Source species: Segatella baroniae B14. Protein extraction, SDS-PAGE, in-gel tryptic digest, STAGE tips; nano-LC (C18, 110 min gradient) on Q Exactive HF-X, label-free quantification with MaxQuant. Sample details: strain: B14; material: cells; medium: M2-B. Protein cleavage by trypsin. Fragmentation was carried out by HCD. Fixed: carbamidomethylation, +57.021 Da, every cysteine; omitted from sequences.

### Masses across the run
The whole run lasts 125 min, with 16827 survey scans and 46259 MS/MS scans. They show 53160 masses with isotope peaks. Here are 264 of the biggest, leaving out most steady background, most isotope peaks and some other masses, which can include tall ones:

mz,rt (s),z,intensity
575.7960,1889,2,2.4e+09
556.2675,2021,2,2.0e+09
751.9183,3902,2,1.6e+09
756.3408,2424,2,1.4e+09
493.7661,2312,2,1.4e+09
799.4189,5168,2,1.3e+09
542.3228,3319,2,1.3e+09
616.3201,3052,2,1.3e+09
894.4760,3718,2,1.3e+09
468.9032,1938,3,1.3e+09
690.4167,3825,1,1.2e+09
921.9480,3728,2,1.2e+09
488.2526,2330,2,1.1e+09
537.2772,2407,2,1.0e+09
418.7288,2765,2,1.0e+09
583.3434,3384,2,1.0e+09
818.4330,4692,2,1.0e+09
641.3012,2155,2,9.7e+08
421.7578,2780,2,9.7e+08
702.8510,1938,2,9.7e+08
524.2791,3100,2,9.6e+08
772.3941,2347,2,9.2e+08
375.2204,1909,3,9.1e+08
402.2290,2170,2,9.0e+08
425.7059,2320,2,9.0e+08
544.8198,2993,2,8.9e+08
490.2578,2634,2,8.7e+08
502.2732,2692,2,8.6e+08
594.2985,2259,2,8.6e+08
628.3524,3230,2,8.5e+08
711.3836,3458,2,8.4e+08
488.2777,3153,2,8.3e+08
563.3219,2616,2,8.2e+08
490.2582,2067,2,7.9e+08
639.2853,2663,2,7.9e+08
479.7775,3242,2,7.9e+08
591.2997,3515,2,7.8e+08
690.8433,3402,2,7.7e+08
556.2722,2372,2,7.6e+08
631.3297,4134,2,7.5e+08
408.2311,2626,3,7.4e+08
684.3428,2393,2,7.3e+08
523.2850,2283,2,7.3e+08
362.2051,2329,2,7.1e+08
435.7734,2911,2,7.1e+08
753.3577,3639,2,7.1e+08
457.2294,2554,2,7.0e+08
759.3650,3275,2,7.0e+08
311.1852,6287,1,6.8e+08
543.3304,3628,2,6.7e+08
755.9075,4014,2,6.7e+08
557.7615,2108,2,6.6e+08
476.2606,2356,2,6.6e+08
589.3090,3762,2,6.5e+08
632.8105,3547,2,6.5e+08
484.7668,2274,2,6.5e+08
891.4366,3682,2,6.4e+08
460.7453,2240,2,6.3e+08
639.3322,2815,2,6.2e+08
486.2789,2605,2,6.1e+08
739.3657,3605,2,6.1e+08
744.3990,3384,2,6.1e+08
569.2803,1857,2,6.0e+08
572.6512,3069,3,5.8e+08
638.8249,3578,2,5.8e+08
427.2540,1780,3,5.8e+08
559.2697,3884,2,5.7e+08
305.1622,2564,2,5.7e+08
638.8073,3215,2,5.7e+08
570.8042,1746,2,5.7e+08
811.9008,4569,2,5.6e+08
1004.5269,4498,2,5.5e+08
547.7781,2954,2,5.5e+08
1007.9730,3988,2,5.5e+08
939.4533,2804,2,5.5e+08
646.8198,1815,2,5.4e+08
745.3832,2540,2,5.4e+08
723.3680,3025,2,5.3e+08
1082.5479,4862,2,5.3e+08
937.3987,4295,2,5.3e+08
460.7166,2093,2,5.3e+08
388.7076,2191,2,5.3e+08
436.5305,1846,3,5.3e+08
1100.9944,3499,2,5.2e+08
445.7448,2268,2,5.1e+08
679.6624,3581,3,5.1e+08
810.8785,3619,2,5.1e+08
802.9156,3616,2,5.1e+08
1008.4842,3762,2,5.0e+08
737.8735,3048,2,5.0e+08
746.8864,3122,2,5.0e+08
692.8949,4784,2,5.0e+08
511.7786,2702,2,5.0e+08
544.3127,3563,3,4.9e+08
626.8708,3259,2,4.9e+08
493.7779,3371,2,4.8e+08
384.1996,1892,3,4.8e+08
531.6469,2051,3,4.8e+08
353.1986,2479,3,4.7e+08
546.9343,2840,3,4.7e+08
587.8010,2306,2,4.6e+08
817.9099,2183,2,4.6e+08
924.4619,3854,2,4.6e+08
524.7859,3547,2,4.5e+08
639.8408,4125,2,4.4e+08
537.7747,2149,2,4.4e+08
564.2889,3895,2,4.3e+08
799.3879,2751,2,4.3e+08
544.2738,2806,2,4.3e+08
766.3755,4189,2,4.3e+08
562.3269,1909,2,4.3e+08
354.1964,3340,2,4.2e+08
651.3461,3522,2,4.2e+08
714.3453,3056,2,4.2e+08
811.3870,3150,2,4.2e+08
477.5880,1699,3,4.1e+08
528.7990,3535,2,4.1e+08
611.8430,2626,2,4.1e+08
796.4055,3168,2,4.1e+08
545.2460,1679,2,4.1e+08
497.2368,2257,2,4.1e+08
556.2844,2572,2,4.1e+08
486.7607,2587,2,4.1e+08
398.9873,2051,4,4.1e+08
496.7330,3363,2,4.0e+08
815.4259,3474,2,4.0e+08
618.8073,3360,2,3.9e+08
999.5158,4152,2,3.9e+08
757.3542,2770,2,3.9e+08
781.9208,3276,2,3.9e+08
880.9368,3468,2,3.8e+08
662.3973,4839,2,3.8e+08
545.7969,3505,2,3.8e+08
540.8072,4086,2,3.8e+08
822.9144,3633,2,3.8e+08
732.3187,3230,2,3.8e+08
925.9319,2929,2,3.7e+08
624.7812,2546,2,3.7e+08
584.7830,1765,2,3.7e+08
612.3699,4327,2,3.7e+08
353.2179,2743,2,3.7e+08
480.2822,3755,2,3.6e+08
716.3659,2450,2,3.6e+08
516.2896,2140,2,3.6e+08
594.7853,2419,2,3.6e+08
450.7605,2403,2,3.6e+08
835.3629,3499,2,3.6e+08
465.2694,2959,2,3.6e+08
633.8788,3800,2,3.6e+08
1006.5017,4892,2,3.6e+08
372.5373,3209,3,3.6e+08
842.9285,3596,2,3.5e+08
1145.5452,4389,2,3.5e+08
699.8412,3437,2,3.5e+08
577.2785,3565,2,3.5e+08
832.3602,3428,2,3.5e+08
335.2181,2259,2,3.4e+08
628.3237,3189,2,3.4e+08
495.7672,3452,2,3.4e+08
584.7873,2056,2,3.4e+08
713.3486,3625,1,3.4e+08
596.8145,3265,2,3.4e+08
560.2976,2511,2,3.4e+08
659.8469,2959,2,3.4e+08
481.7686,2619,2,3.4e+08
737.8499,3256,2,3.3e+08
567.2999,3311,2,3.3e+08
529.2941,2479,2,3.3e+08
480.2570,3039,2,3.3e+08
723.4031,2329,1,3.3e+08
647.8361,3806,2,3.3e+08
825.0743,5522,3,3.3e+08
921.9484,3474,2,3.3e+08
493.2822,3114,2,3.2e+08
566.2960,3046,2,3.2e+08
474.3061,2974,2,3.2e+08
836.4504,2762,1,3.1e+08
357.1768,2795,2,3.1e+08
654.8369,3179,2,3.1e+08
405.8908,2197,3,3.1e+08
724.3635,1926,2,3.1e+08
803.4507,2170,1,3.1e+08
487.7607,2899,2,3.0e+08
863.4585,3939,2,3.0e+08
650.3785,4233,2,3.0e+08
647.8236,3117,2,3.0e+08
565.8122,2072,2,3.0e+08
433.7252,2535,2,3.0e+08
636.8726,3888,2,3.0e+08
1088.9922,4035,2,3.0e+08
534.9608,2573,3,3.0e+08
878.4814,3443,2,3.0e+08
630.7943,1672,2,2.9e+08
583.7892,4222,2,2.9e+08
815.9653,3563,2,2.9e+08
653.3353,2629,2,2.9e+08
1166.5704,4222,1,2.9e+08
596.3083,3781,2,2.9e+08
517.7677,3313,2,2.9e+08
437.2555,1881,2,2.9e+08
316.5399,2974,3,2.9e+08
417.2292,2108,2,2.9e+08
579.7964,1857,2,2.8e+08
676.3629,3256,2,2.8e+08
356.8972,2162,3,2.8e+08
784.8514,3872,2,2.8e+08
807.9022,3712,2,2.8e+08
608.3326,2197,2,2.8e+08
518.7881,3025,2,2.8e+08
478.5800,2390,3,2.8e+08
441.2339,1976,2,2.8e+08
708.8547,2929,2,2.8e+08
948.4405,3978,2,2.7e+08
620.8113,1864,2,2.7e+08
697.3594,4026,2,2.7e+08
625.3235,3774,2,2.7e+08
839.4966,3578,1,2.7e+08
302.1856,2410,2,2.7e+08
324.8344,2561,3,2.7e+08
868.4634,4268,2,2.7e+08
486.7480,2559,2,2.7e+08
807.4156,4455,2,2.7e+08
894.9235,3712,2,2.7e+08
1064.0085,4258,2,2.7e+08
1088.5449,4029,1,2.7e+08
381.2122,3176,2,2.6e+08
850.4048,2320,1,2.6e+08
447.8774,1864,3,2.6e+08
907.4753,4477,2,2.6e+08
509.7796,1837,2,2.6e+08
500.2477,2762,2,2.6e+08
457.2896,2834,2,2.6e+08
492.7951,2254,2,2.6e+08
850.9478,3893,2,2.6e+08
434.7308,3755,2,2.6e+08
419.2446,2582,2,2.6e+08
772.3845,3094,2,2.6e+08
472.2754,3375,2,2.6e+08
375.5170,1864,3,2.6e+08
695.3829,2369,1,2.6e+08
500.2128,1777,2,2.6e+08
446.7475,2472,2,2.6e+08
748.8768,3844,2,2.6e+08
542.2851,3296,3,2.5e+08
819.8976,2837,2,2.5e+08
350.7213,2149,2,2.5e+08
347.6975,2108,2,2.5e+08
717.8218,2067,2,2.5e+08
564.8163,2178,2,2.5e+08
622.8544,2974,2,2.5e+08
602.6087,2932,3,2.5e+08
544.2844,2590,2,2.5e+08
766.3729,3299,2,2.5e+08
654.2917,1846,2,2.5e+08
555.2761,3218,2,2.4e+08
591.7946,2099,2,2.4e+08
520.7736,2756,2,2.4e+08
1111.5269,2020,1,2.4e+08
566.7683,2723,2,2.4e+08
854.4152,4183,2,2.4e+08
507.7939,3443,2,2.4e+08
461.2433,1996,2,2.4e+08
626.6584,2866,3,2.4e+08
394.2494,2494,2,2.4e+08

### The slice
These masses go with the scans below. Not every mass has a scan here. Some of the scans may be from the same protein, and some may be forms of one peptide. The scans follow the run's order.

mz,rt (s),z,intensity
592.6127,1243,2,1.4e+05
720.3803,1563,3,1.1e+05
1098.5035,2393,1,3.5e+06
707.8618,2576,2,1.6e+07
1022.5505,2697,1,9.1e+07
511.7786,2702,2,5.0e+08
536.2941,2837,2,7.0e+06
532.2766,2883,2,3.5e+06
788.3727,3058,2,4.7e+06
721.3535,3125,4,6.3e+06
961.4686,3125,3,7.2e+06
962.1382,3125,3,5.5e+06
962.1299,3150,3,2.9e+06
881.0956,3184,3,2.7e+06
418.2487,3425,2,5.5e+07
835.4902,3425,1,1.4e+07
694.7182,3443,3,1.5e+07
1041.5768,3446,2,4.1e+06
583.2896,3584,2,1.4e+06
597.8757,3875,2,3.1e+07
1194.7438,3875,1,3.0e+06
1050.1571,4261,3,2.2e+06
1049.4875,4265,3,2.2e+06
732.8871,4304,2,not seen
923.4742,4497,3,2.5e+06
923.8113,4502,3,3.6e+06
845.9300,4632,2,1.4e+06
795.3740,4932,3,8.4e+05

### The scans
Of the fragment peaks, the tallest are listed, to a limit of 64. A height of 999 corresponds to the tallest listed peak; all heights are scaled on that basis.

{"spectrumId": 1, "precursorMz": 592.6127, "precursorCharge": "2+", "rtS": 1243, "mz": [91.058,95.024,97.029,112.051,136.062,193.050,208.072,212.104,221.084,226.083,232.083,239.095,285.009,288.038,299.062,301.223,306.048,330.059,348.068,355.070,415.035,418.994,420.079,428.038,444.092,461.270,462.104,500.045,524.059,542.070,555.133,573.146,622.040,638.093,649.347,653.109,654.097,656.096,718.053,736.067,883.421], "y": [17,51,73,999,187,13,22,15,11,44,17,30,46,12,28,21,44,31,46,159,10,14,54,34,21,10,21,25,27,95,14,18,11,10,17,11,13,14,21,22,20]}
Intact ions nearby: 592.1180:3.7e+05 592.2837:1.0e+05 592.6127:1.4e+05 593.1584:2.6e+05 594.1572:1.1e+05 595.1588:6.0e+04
ID: unknown

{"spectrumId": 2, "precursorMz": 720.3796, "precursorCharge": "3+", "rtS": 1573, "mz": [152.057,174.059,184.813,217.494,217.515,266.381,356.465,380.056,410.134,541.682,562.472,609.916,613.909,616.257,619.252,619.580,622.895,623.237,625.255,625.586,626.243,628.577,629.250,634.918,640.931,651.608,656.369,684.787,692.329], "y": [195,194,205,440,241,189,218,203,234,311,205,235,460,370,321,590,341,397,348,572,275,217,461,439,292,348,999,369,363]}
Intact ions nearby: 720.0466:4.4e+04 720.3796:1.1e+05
ID: unknown

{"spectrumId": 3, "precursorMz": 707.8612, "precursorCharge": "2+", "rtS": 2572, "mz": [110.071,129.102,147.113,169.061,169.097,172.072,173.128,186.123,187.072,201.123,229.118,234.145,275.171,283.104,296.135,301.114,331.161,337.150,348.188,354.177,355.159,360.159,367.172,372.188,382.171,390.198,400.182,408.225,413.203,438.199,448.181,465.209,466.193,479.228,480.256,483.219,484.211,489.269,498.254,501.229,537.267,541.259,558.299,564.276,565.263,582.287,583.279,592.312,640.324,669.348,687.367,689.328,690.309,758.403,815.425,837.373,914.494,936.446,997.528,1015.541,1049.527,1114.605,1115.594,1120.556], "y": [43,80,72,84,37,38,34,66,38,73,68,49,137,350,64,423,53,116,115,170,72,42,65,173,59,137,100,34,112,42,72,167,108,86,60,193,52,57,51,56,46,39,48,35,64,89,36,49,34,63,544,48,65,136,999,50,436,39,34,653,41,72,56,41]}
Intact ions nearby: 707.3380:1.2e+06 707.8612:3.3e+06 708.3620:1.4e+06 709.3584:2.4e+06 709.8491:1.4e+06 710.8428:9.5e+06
ID: EGNVTVGAPTVDGAK [99%]
Explained peaks: 129.102 [y1-18], 147.113 [y1], 169.061 [b2-18], 169.097 [int(AP)], 172.072 [int(GN)], 187.072 [b2], 201.123 [y2-17], 275.171 [y3], 283.104 [b3-18], 301.114 [b3], 372.188 [y4-18], 382.171 [b4-18], 390.198 [y4], 400.182 [b4], 413.203 [int(PTVD)], 483.219 [b5-18], 489.269 [y5], 501.229 [b5], 541.259 [int(PTVDGA)], 582.287 [b6-18], 687.367 [y7], 758.403 [y8], 815.425 [y9], 914.494 [y10], 997.528 [y11-18], 1015.541 [y11], 1114.605 [y12]

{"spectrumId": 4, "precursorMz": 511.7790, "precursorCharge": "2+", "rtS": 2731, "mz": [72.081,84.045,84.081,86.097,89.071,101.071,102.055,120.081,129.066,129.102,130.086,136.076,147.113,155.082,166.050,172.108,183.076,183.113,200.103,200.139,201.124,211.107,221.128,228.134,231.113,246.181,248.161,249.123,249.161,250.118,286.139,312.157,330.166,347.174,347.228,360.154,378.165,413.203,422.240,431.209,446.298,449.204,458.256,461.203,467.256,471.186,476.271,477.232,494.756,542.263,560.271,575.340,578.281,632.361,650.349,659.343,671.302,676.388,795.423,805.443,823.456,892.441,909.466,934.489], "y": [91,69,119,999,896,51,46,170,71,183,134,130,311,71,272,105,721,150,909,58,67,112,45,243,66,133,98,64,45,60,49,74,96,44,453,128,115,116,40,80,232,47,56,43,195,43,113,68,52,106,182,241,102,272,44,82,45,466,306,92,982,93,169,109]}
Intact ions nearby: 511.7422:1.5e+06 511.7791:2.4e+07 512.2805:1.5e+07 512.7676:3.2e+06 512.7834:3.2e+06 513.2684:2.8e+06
ID: AQFTEVTVK [98%]
Explained peaks: 72.081 [immonium V], 84.045 [immonium E-18], 84.081 [immonium K-17], 101.071 [immonium Q], 102.055 [immonium E], 120.081 [immonium F], 129.102 [y1-18], 130.086 [y1-17], 147.113 [y1], 172.108 [a2], 183.076 [b2-17], 183.113 [int(VT-18)], 200.103 [b2], 201.124 [int(VT)], 221.128 [int(FT-28)], 231.113 [int(FT-18)], 246.181 [y2], 249.123 [int(FT)], 312.157 [int(TEV-18)], 330.166 [int(TEV)], 347.174 [b3], 347.228 [y3], 360.154 [int(FTE-18)], 378.165 [int(FTE)], 446.298 [y4], 467.256 [y8-18^2], 477.232 [int(FTEV)], 575.340 [y5], 676.388 [y6], 805.443 [y7-18], 823.456 [y7], 934.489 [y8-17]
Looks chimeric with: INYGVEVTK, 2+, precursor 511.78. Ions: 228.134 [b2], 248.161 [y2], 476.271 [y4], 632.361 [y6], 795.423 [y7], 909.466 [y8]

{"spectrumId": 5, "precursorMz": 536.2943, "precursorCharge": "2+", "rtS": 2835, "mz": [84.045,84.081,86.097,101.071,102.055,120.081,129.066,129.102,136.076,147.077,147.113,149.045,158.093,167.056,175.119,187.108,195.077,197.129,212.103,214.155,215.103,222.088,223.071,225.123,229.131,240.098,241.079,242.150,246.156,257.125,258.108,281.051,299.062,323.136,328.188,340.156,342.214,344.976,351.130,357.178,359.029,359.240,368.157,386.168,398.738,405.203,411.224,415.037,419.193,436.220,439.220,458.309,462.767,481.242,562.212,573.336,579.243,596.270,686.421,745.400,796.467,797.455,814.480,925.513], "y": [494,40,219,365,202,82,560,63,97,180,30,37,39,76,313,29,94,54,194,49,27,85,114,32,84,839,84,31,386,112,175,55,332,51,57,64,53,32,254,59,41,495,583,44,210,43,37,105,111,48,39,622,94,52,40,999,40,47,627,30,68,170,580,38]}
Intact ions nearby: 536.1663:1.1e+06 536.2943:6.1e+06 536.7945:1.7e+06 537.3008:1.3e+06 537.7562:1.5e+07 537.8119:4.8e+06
ID: EQQLDVIAR [99%]
Explained peaks: 84.045 [immonium E-18], 86.097 [immonium L/I], 101.071 [immonium Q], 102.055 [a1], 158.093 [y1-17], 175.119 [y1], 187.108 [int(DV-28)], 214.155 [int(QL-28)], 215.103 [int(DV)], 229.131 [y2-17], 240.098 [b2-18], 242.150 [int(QL)], 246.156 [y2], 257.125 [int(QQ)], 258.108 [b2], 328.188 [int(LDV)], 342.214 [y3-17], 357.178 [int(QLD)], 359.240 [y3], 368.157 [b3-18], 386.168 [b3], 398.738 [y7-18^2], 458.309 [y4], 462.767 [y8-18^2], 481.242 [b4-18], 573.336 [y5], 596.270 [b5-18], 686.421 [y6], 796.467 [y7-18], 797.455 [y7-17], 814.480 [y7], 925.513 [y8-17]

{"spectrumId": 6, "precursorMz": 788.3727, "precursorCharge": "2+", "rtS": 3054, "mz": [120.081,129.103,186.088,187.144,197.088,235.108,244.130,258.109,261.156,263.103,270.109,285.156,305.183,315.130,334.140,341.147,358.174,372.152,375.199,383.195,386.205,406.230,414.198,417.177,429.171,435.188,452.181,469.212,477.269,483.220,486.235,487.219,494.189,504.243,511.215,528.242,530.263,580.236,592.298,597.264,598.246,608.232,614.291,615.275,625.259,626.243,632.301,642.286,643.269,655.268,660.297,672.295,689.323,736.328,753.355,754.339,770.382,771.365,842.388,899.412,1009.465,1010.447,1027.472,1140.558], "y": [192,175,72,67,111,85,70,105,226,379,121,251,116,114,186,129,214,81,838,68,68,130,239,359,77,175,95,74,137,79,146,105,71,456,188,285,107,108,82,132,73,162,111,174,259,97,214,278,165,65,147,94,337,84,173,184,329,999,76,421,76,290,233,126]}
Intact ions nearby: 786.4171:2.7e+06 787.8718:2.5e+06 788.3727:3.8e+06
ID: FDATIQGSYDATTGK as its M+1 isotope [99%]
Explained peaks: 120.081 [immonium F], 129.103 [y1-18], 235.108 [a2], 263.103 [b2], 305.183 [y3], 334.140 [b3], 386.205 [int(IQGS)], 406.230 [y4], 417.177 [b4-18], 435.188 [b4], 477.269 [y5], 530.263 [b5-18], 592.298 [y6], 842.388 [y8], 899.412 [y9], 1009.465 [y10-18], 1010.447 [y10-17], 1027.472 [y10], 1140.558 [y11]

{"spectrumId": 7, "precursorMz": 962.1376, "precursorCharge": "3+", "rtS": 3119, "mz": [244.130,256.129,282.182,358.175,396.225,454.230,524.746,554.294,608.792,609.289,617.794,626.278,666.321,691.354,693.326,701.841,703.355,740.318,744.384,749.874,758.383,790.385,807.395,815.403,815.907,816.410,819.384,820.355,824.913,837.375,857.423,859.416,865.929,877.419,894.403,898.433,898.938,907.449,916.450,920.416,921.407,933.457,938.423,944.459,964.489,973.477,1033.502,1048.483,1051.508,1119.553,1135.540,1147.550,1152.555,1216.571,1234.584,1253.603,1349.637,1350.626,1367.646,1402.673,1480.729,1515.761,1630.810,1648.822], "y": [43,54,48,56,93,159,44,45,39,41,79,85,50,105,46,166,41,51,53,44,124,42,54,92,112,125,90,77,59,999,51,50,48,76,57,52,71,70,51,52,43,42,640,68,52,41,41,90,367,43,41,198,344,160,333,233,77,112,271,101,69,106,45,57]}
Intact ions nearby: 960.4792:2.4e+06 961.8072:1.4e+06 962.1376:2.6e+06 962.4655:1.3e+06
ID: DKNPVHQNDVSPALNTTLTPNGDGSYK as its M+2 isotope [99%]
Explained peaks: 244.130 [b2], 256.129 [int(SPA)], 282.182 [int(PAL)], 358.175 [b3], 396.225 [int(PALN)], 454.230 [y4], 524.746 [b9^2], 554.294 [b5], 608.792 [b11-18^2], 609.289 [b11-18^2 M+1], 617.794 [b11^2], 626.278 [y6], 666.321 [b12^2], 691.354 [b6], 693.326 [b13-17^2], 701.841 [b13^2], 740.318 [y7], 749.874 [b14-17^2], 758.383 [b14^2], 815.403 [b15^2], 815.907 [y16-18^2], 816.410 [y16-18^2 M+1], 820.355 [y8-17], 824.913 [y16^2], 837.375 [y8], 857.423 [b16-17^2], 865.929 [b16^2], 907.449 [b17-18^2], 916.450 [b17^2], 920.416 [y9-18], 933.457 [b8], 938.423 [y9], 964.489 [b18-17^2], 1033.502 [y10-18], 1048.483 [b9], 1051.508 [y10], 1119.553 [a10], 1147.550 [b10], 1152.555 [y11], 1216.571 [b11-18], 1234.584 [b11], 1253.603 [y12], 1349.637 [y13-18], 1350.626 [y13-17], 1367.646 [y13], 1402.673 [b13], 1480.729 [y14], 1515.761 [b14], 1630.810 [y16-18], 1648.822 [y16]

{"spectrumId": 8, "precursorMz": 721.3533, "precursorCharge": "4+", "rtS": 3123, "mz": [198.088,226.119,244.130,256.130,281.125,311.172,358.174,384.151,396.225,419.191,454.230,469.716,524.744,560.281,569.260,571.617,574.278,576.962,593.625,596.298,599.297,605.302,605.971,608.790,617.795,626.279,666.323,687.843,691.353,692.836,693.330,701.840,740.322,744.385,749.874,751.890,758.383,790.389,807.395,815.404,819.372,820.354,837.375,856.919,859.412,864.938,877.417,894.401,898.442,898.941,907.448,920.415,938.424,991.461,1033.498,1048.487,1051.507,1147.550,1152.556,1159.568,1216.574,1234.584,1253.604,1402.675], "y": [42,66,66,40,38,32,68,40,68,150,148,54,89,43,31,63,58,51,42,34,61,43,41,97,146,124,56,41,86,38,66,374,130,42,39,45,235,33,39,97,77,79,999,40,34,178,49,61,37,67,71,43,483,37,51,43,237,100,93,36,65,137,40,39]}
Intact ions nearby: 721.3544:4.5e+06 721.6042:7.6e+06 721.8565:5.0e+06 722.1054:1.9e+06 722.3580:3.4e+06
ID: DKNPVHQNDVSPALNTTLTPNGDGSYK [99%]
Explained peaks: 226.119 [b2-18], 244.130 [b2], 256.130 [int(SPA)], 311.172 [int(NPV)], 358.174 [b3], 384.151 [int(PNGD)], 396.225 [int(PALN)], 419.191 [y8^2], 454.230 [y4], 469.716 [y9^2], 524.744 [b9^2], 569.260 [y5], 574.278 [b10^2], 608.790 [b11-18^2], 617.795 [b11^2], 626.279 [y6], 666.323 [b12^2], 691.353 [b6], 692.836 [b13-18^2], 693.330 [b13-17^2], 701.840 [b13^2], 740.322 [y7], 749.874 [b14-17^2], 758.383 [b14^2], 815.404 [b15^2], 819.372 [y8-18], 820.354 [y8-17], 837.375 [y8], 856.919 [b16-18^2], 907.448 [b17-18^2], 920.415 [y9-18], 938.424 [y9], 1033.498 [y10-18], 1048.487 [b9], 1051.507 [y10], 1147.550 [b10], 1152.556 [y11], 1216.574 [b11-18], 1234.584 [b11], 1253.604 [y12], 1402.675 [b13]

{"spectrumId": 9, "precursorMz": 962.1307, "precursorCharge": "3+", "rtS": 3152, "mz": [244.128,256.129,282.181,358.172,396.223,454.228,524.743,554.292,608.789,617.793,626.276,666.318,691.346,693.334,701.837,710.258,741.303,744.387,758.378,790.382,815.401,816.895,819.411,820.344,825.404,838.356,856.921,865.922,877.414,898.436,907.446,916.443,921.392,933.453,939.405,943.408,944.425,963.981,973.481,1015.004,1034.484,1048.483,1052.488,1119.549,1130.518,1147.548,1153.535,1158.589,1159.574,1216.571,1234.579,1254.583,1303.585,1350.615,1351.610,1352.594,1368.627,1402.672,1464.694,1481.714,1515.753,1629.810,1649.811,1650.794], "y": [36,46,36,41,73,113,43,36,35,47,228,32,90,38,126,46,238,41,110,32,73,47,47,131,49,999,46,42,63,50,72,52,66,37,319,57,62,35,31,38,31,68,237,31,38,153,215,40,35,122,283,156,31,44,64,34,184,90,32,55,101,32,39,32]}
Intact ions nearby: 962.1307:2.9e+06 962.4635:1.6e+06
ID: DKNPVHQNDVSPALNTTLTPN[+0.9840]GDGSYK as its M+1 isotope [90%]
Explained peaks: 244.128 [b2], 256.129 [int(SPA)], 282.181 [int(PAL)], 358.172 [b3], 396.223 [int(PALN)], 454.228 [y4], 524.743 [b9^2], 554.292 [b5], 608.789 [b11-18^2], 617.793 [b11^2], 626.276 [y6], 666.318 [b12^2], 691.346 [b6], 701.837 [b13^2], 741.303 [y7], 758.378 [b14^2], 815.401 [b15^2], 816.895 [y16-17^2], 819.411 [b7], 820.344 [y8-18], 825.404 [y16^2], 838.356 [y8], 856.921 [b16-18^2], 865.922 [b16^2], 907.446 [b17-18^2], 916.443 [b17^2], 921.392 [y9-18], 933.453 [b8], 939.405 [y9], 963.981 [b18-18^2], 1015.004 [b19-17^2], 1034.484 [y10-18], 1048.483 [b9], 1052.488 [y10], 1119.549 [a10], 1130.518 [b10-17], 1147.548 [b10], 1153.535 [y11], 1216.571 [b11-18], 1234.579 [b11], 1254.583 [y12], 1350.615 [y13-18], 1351.610 [y13-17], 1368.627 [y13], 1402.672 [b13], 1464.694 [y14-17], 1481.714 [y14], 1515.753 [b14], 1649.811 [y16]

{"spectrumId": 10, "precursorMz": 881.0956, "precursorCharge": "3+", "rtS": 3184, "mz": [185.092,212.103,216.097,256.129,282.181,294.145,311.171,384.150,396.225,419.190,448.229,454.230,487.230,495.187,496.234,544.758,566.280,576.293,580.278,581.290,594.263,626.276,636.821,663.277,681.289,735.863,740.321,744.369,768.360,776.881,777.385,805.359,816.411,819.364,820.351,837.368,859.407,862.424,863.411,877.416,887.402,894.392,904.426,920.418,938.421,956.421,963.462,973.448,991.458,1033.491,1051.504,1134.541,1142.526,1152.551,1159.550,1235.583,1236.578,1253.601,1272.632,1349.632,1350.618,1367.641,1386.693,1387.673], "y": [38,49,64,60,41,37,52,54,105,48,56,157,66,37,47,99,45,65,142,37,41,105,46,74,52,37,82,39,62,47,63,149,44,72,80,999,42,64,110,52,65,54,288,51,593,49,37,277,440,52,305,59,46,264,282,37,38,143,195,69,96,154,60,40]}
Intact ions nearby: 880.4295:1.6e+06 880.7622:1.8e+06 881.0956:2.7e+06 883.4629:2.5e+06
ID: NPVHQNDVSPALNTTLTPNGDGSYK as its M+2 isotope [99%]
Explained peaks: 185.092 [int(SP)], 212.103 [b2], 216.097 [int(NT)], 256.129 [int(SPA)], 282.181 [int(PAL)], 294.145 [b3-17], 311.171 [b3], 384.150 [int(PNGD)], 396.225 [int(PALN)], 419.190 [y8^2], 448.229 [b4], 454.230 [y4], 487.230 [b9-18^2], 496.234 [b9^2], 544.758 [b10^2], 576.293 [b5], 580.278 [b11^2], 626.276 [y6], 636.821 [b12^2], 740.321 [y7], 744.369 [b14^2], 805.359 [b7], 819.364 [y8-18], 820.351 [y8-17], 837.368 [y8], 887.402 [b8-17], 904.426 [b8], 920.418 [y9-18], 938.421 [y9], 963.462 [a9], 973.448 [b9-18], 991.458 [b9], 1033.491 [y10-18], 1051.504 [y10], 1134.541 [y11-18], 1142.526 [b11-17], 1152.551 [y11], 1159.550 [b11], 1235.583 [y12-18], 1236.578 [y12-17], 1253.601 [y12], 1272.632 [b12], 1349.632 [y13-18], 1350.618 [y13-17], 1367.641 [y13]

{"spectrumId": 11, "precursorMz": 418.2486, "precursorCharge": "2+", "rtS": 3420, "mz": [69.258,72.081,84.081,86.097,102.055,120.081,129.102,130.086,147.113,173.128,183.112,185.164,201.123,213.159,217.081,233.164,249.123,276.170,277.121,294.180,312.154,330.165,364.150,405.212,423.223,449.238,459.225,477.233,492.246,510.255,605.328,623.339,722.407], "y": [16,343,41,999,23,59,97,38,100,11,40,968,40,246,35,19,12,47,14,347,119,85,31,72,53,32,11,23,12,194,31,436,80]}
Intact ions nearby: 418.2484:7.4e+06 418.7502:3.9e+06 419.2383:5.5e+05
ID: LVLSEFK [99%]
Explained peaks: 72.081 [immonium V], 84.081 [immonium K-17], 86.097 [immonium L/I], 102.055 [immonium E], 120.081 [immonium F], 129.102 [y1-18], 130.086 [y1-17], 147.113 [y1], 173.128 [int(LS-28)], 183.112 [int(LS-18)], 185.164 [a2], 201.123 [int(LS)], 213.159 [b2], 217.081 [int(SE)], 276.170 [y2-18], 294.180 [y2], 312.154 [int(LSE-18)], 330.165 [int(LSE)], 364.150 [int(SEF)], 405.212 [y3-18], 423.223 [y3], 477.233 [int(LSEF)], 492.246 [y4-18], 510.255 [y4], 605.328 [y5-18], 623.339 [y5], 722.407 [y6]

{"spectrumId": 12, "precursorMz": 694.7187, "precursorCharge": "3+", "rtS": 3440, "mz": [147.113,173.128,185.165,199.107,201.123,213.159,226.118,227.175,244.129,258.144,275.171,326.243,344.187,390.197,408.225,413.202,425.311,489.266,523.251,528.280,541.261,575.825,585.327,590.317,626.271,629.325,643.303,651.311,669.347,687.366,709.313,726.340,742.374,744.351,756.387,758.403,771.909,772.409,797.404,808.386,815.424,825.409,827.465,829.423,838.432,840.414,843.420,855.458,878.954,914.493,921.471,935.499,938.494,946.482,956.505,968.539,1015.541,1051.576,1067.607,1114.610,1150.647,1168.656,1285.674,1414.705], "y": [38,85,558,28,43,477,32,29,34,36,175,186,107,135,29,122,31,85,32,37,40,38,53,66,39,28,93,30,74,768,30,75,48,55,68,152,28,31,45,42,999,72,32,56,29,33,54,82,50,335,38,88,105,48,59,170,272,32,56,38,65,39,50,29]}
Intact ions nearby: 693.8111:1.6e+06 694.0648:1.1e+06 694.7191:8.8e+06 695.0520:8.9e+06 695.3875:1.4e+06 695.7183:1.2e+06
Relative to scan 3, this peptide measures about 667.43 Da heavier. Recurring here: that scan's y4, y5, y7, y8, y9, y10, y11 and y12. Moved by the same mass: that scan's b3 to 968.539 (b9 here), b4 to 1067.607 (b10 here), b5 to 1168.656 (b11 here).
ID: VLLVDKEGNVTVGAPTVDGAK [99%]
Explained peaks: 147.113 [y1], 185.165 [a2], 199.107 [int(PT)], 201.123 [y2-17], 213.159 [b2], 226.118 [int(GAP)], 227.175 [int(LL)], 244.129 [int(DK)], 258.144 [y3-17], 275.171 [y3], 326.243 [b3], 344.187 [y7^2], 390.197 [y4], 413.202 [int(PTVD)], 425.311 [b4], 489.266 [y5], 541.261 [int(PTVDGA)], 575.825 [b11-18^2], 590.317 [y6], 687.366 [y7], 758.403 [y8], 771.909 [y16^2], 772.409 [y16^2 M+1], 815.424 [y9], 829.423 [y17^2], 878.954 [y18^2], 914.493 [y10], 935.499 [y19^2], 968.539 [b9], 1015.541 [y11], 1067.607 [b10], 1114.610 [y12], 1150.647 [b11-18], 1168.656 [b11], 1285.674 [y14], 1414.705 [y15]

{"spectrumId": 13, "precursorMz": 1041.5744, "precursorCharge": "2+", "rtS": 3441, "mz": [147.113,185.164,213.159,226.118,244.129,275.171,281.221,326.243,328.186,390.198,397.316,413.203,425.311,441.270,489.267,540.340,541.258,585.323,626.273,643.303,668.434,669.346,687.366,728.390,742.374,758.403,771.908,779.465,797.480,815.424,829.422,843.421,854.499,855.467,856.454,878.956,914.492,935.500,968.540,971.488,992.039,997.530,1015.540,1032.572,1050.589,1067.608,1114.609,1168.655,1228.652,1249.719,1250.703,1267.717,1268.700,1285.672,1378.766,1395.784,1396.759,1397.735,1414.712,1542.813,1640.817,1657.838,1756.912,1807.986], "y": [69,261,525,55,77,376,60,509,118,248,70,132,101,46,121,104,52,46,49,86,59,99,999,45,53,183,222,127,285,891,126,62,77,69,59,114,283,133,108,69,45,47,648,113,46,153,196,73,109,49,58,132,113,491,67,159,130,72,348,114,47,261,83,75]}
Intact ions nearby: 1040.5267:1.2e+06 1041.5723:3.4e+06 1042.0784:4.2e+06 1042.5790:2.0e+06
Same neutral mass as scan 12, in a different charge state and at about the same time. Recurring here: scan 12's y11, y12, y14, y15, y16^2, y17^2, y18^2 and y19^2.
ID: VLLVDKEGNVTVGAPTVDGAK [99%]
Explained peaks: 147.113 [y1], 185.164 [a2], 213.159 [b2], 226.118 [int(GAP)], 244.129 [int(DK)], 275.171 [y3], 326.243 [b3], 328.186 [int(LVD)], 390.198 [y4], 397.316 [a4], 413.203 [int(PTVD)], 425.311 [b4], 441.270 [int(LLVD)], 489.267 [y5], 540.340 [b5], 541.258 [int(PTVDGA)], 668.434 [b6], 687.366 [y7], 758.403 [y8], 771.908 [y16^2], 779.465 [b7-18], 797.480 [b7], 815.424 [y9], 829.422 [y17^2], 854.499 [b8], 878.956 [y18^2], 914.492 [y10], 935.500 [y19^2], 968.540 [b9], 992.039 [y20^2], 997.530 [y11-18], 1015.540 [y11], 1032.572 [precursor-18^2], 1050.589 [b10-17], 1067.608 [b10], 1114.609 [y12], 1168.655 [b11], 1228.652 [y13], 1249.719 [b12-18], 1250.703 [b12-17], 1267.717 [b12], 1285.672 [y14], 1378.766 [b14-17], 1395.784 [b14], 1414.712 [y15], 1542.813 [y16], 1640.817 [y17-17], 1657.838 [y17], 1756.912 [y18], 1807.986 [b18]

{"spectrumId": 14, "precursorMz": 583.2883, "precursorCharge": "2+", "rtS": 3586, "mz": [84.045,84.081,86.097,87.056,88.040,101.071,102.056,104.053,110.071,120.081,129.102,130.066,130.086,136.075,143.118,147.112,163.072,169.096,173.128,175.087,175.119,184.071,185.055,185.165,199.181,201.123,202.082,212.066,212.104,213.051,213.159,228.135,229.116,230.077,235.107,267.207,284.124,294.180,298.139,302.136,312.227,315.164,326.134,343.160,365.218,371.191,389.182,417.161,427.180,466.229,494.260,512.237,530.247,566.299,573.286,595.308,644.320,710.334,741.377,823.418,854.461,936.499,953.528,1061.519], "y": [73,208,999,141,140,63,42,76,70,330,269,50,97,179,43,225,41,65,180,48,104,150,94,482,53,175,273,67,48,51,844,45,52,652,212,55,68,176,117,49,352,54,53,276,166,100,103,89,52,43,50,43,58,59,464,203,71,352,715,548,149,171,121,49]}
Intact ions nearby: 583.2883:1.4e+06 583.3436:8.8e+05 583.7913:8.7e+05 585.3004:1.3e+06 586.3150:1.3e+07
ID: NDILDTEAFK [99%]
Explained peaks: 84.045 [immonium E-18], 84.081 [immonium K-17], 86.097 [immonium L/I], 87.056 [a1], 88.040 [immonium D], 102.056 [immonium E], 120.081 [immonium F], 129.102 [y1-18], 130.086 [y1-17], 147.112 [y1], 201.123 [int(DI-28)], 202.082 [a2], 212.066 [b2-18], 213.051 [b2-17], 229.116 [int(DI)], 230.077 [b2], 284.124 [int(TEA-18)], 294.180 [y2], 302.136 [int(TEA)], 315.164 [a3], 326.134 [b3-17], 343.160 [b3], 365.218 [y3], 417.161 [int(DTEA)], 494.260 [y4], 595.308 [y5], 710.334 [y6], 823.418 [y7], 936.499 [y8]

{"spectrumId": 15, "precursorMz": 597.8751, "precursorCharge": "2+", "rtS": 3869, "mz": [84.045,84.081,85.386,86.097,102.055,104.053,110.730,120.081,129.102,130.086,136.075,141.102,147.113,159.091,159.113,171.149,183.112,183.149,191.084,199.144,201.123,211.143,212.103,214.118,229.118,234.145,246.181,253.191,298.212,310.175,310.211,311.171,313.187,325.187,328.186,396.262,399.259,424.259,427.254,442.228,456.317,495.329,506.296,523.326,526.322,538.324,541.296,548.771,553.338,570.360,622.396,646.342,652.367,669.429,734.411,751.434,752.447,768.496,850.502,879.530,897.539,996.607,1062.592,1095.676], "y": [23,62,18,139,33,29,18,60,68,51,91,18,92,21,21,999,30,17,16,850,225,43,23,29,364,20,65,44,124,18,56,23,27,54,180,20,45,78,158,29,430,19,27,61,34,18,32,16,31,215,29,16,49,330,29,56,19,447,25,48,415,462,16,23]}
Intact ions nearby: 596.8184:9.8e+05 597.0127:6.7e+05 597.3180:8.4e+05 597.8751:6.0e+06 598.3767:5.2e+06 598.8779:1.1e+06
ID: VVVEVVNPLVK [99%]
Explained peaks: 84.045 [immonium E-18], 84.081 [immonium K-17], 86.097 [immonium L/I], 102.055 [immonium E], 129.102 [y1-18], 130.086 [y1-17], 147.113 [y1], 171.149 [a2], 183.149 [int(PL-28)], 199.144 [b2], 201.123 [int(VE-28)], 211.143 [int(PL)], 212.103 [int(NP)], 214.118 [int(VN)], 229.118 [int(VE)], 246.181 [y2], 298.212 [b3], 310.175 [int(VVE-18)], 310.211 [int(PLV)], 311.171 [int(VNP)], 313.187 [int(VVN)], 325.187 [int(NPL)], 328.186 [int(VVE)], 399.259 [a4], 427.254 [b4], 442.228 [int(EVVN)], 456.317 [y4], 526.322 [b5], 553.338 [y5-17], 570.360 [y5], 669.429 [y6], 768.496 [y7], 879.530 [y8-18], 897.539 [y8], 996.607 [y9], 1095.676 [y10]

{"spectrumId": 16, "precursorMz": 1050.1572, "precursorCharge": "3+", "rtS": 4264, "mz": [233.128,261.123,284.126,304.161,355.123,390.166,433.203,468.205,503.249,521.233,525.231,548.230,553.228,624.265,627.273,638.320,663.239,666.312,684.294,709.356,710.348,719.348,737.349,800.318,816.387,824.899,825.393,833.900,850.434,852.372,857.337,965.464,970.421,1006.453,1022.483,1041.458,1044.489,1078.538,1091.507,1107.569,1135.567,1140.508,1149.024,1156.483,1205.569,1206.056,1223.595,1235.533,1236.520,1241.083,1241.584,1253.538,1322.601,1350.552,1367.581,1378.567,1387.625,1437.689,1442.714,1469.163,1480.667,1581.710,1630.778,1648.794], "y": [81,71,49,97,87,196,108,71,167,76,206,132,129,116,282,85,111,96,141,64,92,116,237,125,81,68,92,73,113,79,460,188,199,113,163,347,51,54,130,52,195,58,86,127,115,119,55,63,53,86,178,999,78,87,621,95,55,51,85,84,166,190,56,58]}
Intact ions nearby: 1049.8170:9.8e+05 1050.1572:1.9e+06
ID: LPYEYALDGISNTQTINPDALGHDDEER as its M+2 isotope [98%]
Explained peaks: 233.128 [int(PY-28)], 261.123 [int(PY)], 284.126 [int(PDA)], 304.161 [y2], 390.166 [int(PYE)], 433.203 [y3], 503.249 [b4], 521.233 [y9^2], 548.230 [y4], 553.228 [int(PYEY)], 624.265 [int(PYEYA)], 627.273 [y11^2], 638.320 [a5], 666.312 [b5], 684.294 [y12^2], 709.356 [a6], 737.349 [b6], 800.318 [y6], 850.434 [b7], 857.337 [y7], 965.464 [b8], 970.421 [y8], 1006.453 [y18^2], 1022.483 [b9], 1041.458 [y9], 1091.507 [y20^2], 1107.569 [a10], 1135.567 [b10], 1140.508 [y21-17^2], 1149.024 [y21^2], 1156.483 [y10], 1205.569 [y22^2], 1235.533 [y11-18], 1236.520 [y11-17], 1241.083 [y23^2], 1241.584 [y23^2 M+1], 1253.538 [y11], 1322.601 [y24^2], 1350.552 [y12-17], 1367.581 [y12], 1437.689 [b13], 1480.667 [y13], 1581.710 [y14], 1648.794 [b15-18]

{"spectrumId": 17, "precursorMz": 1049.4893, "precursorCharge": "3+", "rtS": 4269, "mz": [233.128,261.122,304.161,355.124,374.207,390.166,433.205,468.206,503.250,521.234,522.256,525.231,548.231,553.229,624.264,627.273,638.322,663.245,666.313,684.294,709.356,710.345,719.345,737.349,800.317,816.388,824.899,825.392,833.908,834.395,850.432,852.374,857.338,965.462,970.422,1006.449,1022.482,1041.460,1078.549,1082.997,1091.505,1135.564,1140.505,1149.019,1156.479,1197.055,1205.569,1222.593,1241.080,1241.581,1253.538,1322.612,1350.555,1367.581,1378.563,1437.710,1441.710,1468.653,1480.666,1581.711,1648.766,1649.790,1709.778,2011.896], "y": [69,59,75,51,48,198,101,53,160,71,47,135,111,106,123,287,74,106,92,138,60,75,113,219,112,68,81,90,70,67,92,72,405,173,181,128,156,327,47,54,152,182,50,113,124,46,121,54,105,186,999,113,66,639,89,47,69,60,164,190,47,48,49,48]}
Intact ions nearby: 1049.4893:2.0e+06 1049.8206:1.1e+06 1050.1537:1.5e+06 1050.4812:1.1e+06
ID: LPYEYALDGISNTQTINPDALGHDDEER [95%]
Explained peaks: 233.128 [int(PY-28)], 261.122 [int(PY)], 304.161 [y2], 374.207 [b3], 390.166 [int(PYE)], 433.205 [y3], 503.250 [b4], 521.234 [y9^2], 548.231 [y4], 553.229 [int(PYEY)], 624.264 [int(PYEYA)], 627.273 [y11^2], 638.322 [a5], 666.313 [b5], 684.294 [y12^2], 709.356 [a6], 719.345 [b6-18], 737.349 [b6], 800.317 [y6], 850.432 [b7], 857.338 [y7], 965.462 [b8], 970.422 [y8], 1006.449 [y18^2], 1022.482 [b9], 1041.460 [y9], 1082.997 [y20-17^2], 1091.505 [y20^2], 1135.564 [b10], 1140.505 [y21-17^2], 1149.019 [y21^2], 1156.479 [y10], 1197.055 [y22-17^2], 1205.569 [y22^2], 1222.593 [b11], 1241.080 [y23^2], 1241.581 [y23^2 M+1], 1253.538 [y11], 1322.612 [y24^2], 1350.555 [y12-17], 1367.581 [y12], 1468.653 [y26^2], 1480.666 [y13], 1581.711 [y14], 1709.778 [y15], 2011.896 [y18]

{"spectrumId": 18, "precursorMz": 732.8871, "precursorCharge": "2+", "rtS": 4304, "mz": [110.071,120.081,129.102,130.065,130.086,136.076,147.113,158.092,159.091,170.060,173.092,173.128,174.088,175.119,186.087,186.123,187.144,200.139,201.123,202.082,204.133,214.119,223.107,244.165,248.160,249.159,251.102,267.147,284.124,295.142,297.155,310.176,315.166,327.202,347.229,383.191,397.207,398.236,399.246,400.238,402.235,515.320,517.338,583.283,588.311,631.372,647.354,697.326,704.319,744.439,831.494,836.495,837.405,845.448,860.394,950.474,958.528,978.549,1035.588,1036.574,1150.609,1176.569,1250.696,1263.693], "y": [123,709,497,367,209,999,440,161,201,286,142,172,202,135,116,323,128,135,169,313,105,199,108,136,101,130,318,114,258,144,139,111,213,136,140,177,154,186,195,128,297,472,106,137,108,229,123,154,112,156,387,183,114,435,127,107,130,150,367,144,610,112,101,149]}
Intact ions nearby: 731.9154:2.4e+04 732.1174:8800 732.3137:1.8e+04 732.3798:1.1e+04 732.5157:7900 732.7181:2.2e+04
ID: NSLDGFSLNGLTVK [99%]
Explained peaks: 120.081 [immonium F], 129.102 [y1-18], 130.086 [y1-17], 147.113 [y1], 174.088 [a2], 202.082 [b2], 297.155 [b3-18], 315.166 [b3], 347.229 [y3], 398.236 [int(LNGL)], 517.338 [y5], 631.372 [y6], 831.494 [y8], 1035.588 [y10], 1150.609 [y11], 1263.693 [y12]

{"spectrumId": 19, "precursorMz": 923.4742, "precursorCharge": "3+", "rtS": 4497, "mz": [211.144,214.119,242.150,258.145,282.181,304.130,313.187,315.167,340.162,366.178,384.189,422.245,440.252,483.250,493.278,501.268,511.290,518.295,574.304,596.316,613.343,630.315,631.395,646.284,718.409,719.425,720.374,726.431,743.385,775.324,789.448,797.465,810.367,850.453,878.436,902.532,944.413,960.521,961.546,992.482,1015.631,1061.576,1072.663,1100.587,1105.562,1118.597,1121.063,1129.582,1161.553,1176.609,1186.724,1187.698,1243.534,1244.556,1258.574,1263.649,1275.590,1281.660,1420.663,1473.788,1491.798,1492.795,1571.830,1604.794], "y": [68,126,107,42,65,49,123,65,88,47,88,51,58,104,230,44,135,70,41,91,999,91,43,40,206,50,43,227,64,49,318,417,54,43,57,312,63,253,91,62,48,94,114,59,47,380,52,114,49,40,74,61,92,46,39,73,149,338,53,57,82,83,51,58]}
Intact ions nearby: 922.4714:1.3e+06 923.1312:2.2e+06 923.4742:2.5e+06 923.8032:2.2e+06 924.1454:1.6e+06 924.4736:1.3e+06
ID: AGTPLAPGANPSYGAEQNGLLASLNSVAK [90%]
Explained peaks: 258.145 [int(SVA)], 282.181 [int(PLA)], 315.167 [int(SLN)], 340.162 [int(PGAN)], 422.245 [b5-18], 440.252 [b5], 493.278 [b6-18], 501.268 [y5-17], 511.290 [b6], 518.295 [y5], 718.409 [y7], 789.448 [y8], 850.453 [b10], 902.532 [y9], 1015.631 [y10], 1121.063 [y23-17^2], 1129.582 [y23^2], 1571.830 [y16]

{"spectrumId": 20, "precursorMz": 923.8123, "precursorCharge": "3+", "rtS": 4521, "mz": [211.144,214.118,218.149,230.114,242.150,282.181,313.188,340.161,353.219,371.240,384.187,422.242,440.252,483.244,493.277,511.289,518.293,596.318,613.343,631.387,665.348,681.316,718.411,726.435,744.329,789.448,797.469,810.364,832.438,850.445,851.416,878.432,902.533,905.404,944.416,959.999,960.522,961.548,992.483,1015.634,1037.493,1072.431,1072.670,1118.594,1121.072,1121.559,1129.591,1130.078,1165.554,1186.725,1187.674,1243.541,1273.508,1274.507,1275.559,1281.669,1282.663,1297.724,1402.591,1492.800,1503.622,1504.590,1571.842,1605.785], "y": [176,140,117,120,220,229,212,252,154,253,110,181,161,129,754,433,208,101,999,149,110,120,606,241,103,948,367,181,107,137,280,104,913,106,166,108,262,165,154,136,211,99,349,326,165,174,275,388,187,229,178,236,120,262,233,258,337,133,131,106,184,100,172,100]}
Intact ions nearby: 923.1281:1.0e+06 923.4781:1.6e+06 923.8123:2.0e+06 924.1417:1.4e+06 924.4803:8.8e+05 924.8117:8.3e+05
ID: AGTPLAPGANPSYGAEQNGLLASLNSVAK as its M+1 isotope [85%] or another sequence or form [15%]
Explained peaks: 218.149 [y2], 230.114 [b3], 282.181 [int(PLA)], 340.161 [int(PGAN)], 422.242 [b5-18], 440.252 [b5], 493.277 [b6-18], 511.289 [b6], 518.293 [y5], 718.411 [y7], 789.448 [y8], 832.438 [b10-18], 850.445 [b10], 902.533 [y9], 959.999 [y19^2], 1121.072 [y23-17^2], 1297.724 [y13-17], 1571.842 [y16]

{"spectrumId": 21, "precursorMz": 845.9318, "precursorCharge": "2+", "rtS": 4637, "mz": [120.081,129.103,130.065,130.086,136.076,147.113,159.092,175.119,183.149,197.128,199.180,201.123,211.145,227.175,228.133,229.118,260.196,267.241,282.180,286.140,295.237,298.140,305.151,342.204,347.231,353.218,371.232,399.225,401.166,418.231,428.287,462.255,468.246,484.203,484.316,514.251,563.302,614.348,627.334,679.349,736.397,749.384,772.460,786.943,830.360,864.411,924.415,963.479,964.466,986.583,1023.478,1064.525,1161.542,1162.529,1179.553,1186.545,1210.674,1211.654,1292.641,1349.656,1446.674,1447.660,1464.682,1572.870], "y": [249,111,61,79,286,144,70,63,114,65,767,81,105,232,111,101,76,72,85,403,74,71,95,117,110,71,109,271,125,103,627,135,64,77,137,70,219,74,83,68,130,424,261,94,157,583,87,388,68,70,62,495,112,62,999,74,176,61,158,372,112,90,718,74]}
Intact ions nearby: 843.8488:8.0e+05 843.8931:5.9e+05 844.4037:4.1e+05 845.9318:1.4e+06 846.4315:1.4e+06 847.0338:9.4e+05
ID: LLDGLDTVDWTDSIK [99%]
Explained peaks: 129.103 [y1-18], 130.086 [y1-17], 147.113 [y1], 159.092 [immonium W], 199.180 [a2], 201.123 [int(TV)], 227.175 [b2], 229.118 [int(LD)], 260.196 [y2], 286.140 [int(LDG)], 342.204 [b3], 347.231 [y3], 399.225 [b4], 401.166 [int(DGLD)], 462.255 [y4], 563.302 [y5], 627.334 [b6], 749.384 [y6], 864.411 [y7], 963.479 [y8], 1064.525 [y9], 1161.542 [y10-18], 1162.529 [y10-17], 1179.553 [y10], 1292.641 [y11], 1349.656 [y12], 1446.674 [y13-18], 1447.660 [y13-17], 1464.682 [y13]

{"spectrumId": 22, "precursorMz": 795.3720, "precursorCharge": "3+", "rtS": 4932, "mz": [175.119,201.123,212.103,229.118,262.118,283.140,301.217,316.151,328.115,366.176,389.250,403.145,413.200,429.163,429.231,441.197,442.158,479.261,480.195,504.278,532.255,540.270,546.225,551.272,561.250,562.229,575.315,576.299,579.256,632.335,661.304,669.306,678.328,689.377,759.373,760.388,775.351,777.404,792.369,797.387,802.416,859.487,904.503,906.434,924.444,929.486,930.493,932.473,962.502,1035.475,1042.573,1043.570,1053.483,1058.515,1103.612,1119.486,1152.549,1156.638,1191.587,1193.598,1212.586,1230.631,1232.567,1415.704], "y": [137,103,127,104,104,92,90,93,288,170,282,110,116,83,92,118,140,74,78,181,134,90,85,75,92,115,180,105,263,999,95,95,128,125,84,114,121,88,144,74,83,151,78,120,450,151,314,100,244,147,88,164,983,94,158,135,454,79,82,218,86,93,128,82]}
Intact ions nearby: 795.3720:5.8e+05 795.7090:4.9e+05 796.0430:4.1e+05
ID: SMFNVVNPDDIVEEYGADTLR [99%]
Explained peaks: 175.119 [y1], 201.123 [int(DI-28)], 212.103 [int(NP)], 229.118 [int(DI)], 262.118 [int(FN)], 328.115 [int(PDD)], 389.250 [y3], 441.197 [int(PDDI)], 442.158 [int(NPDD)], 480.195 [b4], 504.278 [y4], 540.270 [int(PDDIV)], 561.250 [b5-18], 562.229 [b5-17], 575.315 [y5], 579.256 [b5], 632.335 [y6], 661.304 [b6-17], 669.306 [int(PDDIVE)], 678.328 [b6], 775.351 [b7-17], 792.369 [b7], 906.434 [y8-18], 924.444 [y8], 1035.475 [y9-18], 1053.483 [y9], 1119.486 [b10], 1152.549 [y10], 1232.567 [b11]

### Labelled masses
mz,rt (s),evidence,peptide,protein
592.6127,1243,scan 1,unassigned,-
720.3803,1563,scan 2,unassigned,-
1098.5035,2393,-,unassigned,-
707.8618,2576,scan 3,EGNVTVGAPTVDGAK,rplU
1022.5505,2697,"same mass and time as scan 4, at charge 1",AQFTEVTVK,rplU
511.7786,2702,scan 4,AQFTEVTVK,rplU
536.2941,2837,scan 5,EQQLDVIAR,pflB
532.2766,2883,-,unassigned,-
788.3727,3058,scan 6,FDATIQGSYDATTGK as its M+1 isotope,Lipocalin-like domain-containing protein (D8E005)
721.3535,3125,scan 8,DKNPVHQNDVSPALNTTLTPNGDGSYK,Lipocalin-like domain-containing protein (D8E005)
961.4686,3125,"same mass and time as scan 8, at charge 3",DKNPVHQNDVSPALNTTLTPNGDGSYK,Lipocalin-like domain-containing protein (D8E005)
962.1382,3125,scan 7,DKNPVHQNDVSPALNTTLTPNGDGSYK as its M+2 isotope,Lipocalin-like domain-containing protein (D8E005)
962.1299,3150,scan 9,DKNPVHQNDVSPALNTTLTPN[+0.9840]GDGSYK as its M+1 isotope,Lipocalin-like domain-containing protein (D8E005)
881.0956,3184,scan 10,NPVHQNDVSPALNTTLTPNGDGSYK as its M+2 isotope,Lipocalin-like domain-containing protein (D8E005)
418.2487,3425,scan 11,LVLSEFK,Lipocalin-like domain-containing protein (D8E005)
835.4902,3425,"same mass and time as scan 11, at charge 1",LVLSEFK,Lipocalin-like domain-containing protein (D8E005)
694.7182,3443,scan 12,VLLVDKEGNVTVGAPTVDGAK,rplU
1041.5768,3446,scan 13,VLLVDKEGNVTVGAPTVDGAK,rplU
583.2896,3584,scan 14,NDILDTEAFK,leuS
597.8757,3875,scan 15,VVVEVVNPLVK,rplU
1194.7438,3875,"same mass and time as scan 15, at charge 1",VVVEVVNPLVK,rplU
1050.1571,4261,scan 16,LPYEYALDGISNTQTINPDALGHDDEER as its M+2 isotope,pflB
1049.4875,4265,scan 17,LPYEYALDGISNTQTINPDALGHDDEER,pflB
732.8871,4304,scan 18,NSLDGFSLNGLTVK,leuS
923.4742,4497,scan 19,AGTPLAPGANPSYGAEQNGLLASLNSVAK,pflB
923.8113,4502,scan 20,AGTPLAPGANPSYGAEQNGLLASLNSVAK as its M+1 isotope,pflB
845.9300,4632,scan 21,LLDGLDTVDWTDSIK,leuS
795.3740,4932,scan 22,SMFNVVNPDDIVEEYGADTLR,leuS

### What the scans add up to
- Scans 3, 4, 12, 13 and 15: 4 peptides of Large ribosomal subunit protein bL21 (rplU, D8DYJ4, Segatella baroniae). These scans cover residues 39-70 and 93-101 of its 105 residues.
- Scans 5, 16, 17, 19 and 20: 3 peptides of Formate acetyltransferase (pflB, D8E078, Segatella baroniae). These scans cover residues 619-675 and 736-744 of its 750 residues.
- Scans 6, 7, 8, 9, 10 and 11: 4 peptides of Lipocalin-like domain-containing protein (PBR_1094, D8E005, Segatella baroniae). These scans cover residues 33-66 and 105-119 of its 149 residues.
- Scans 14, 18, 21 and 22: 4 peptides of Leucine--tRNA ligase (leuS, D8DXP1, Segatella baroniae). These scans cover residues 258-272, 442-455, 688-697 and 727-747 of its 952 residues.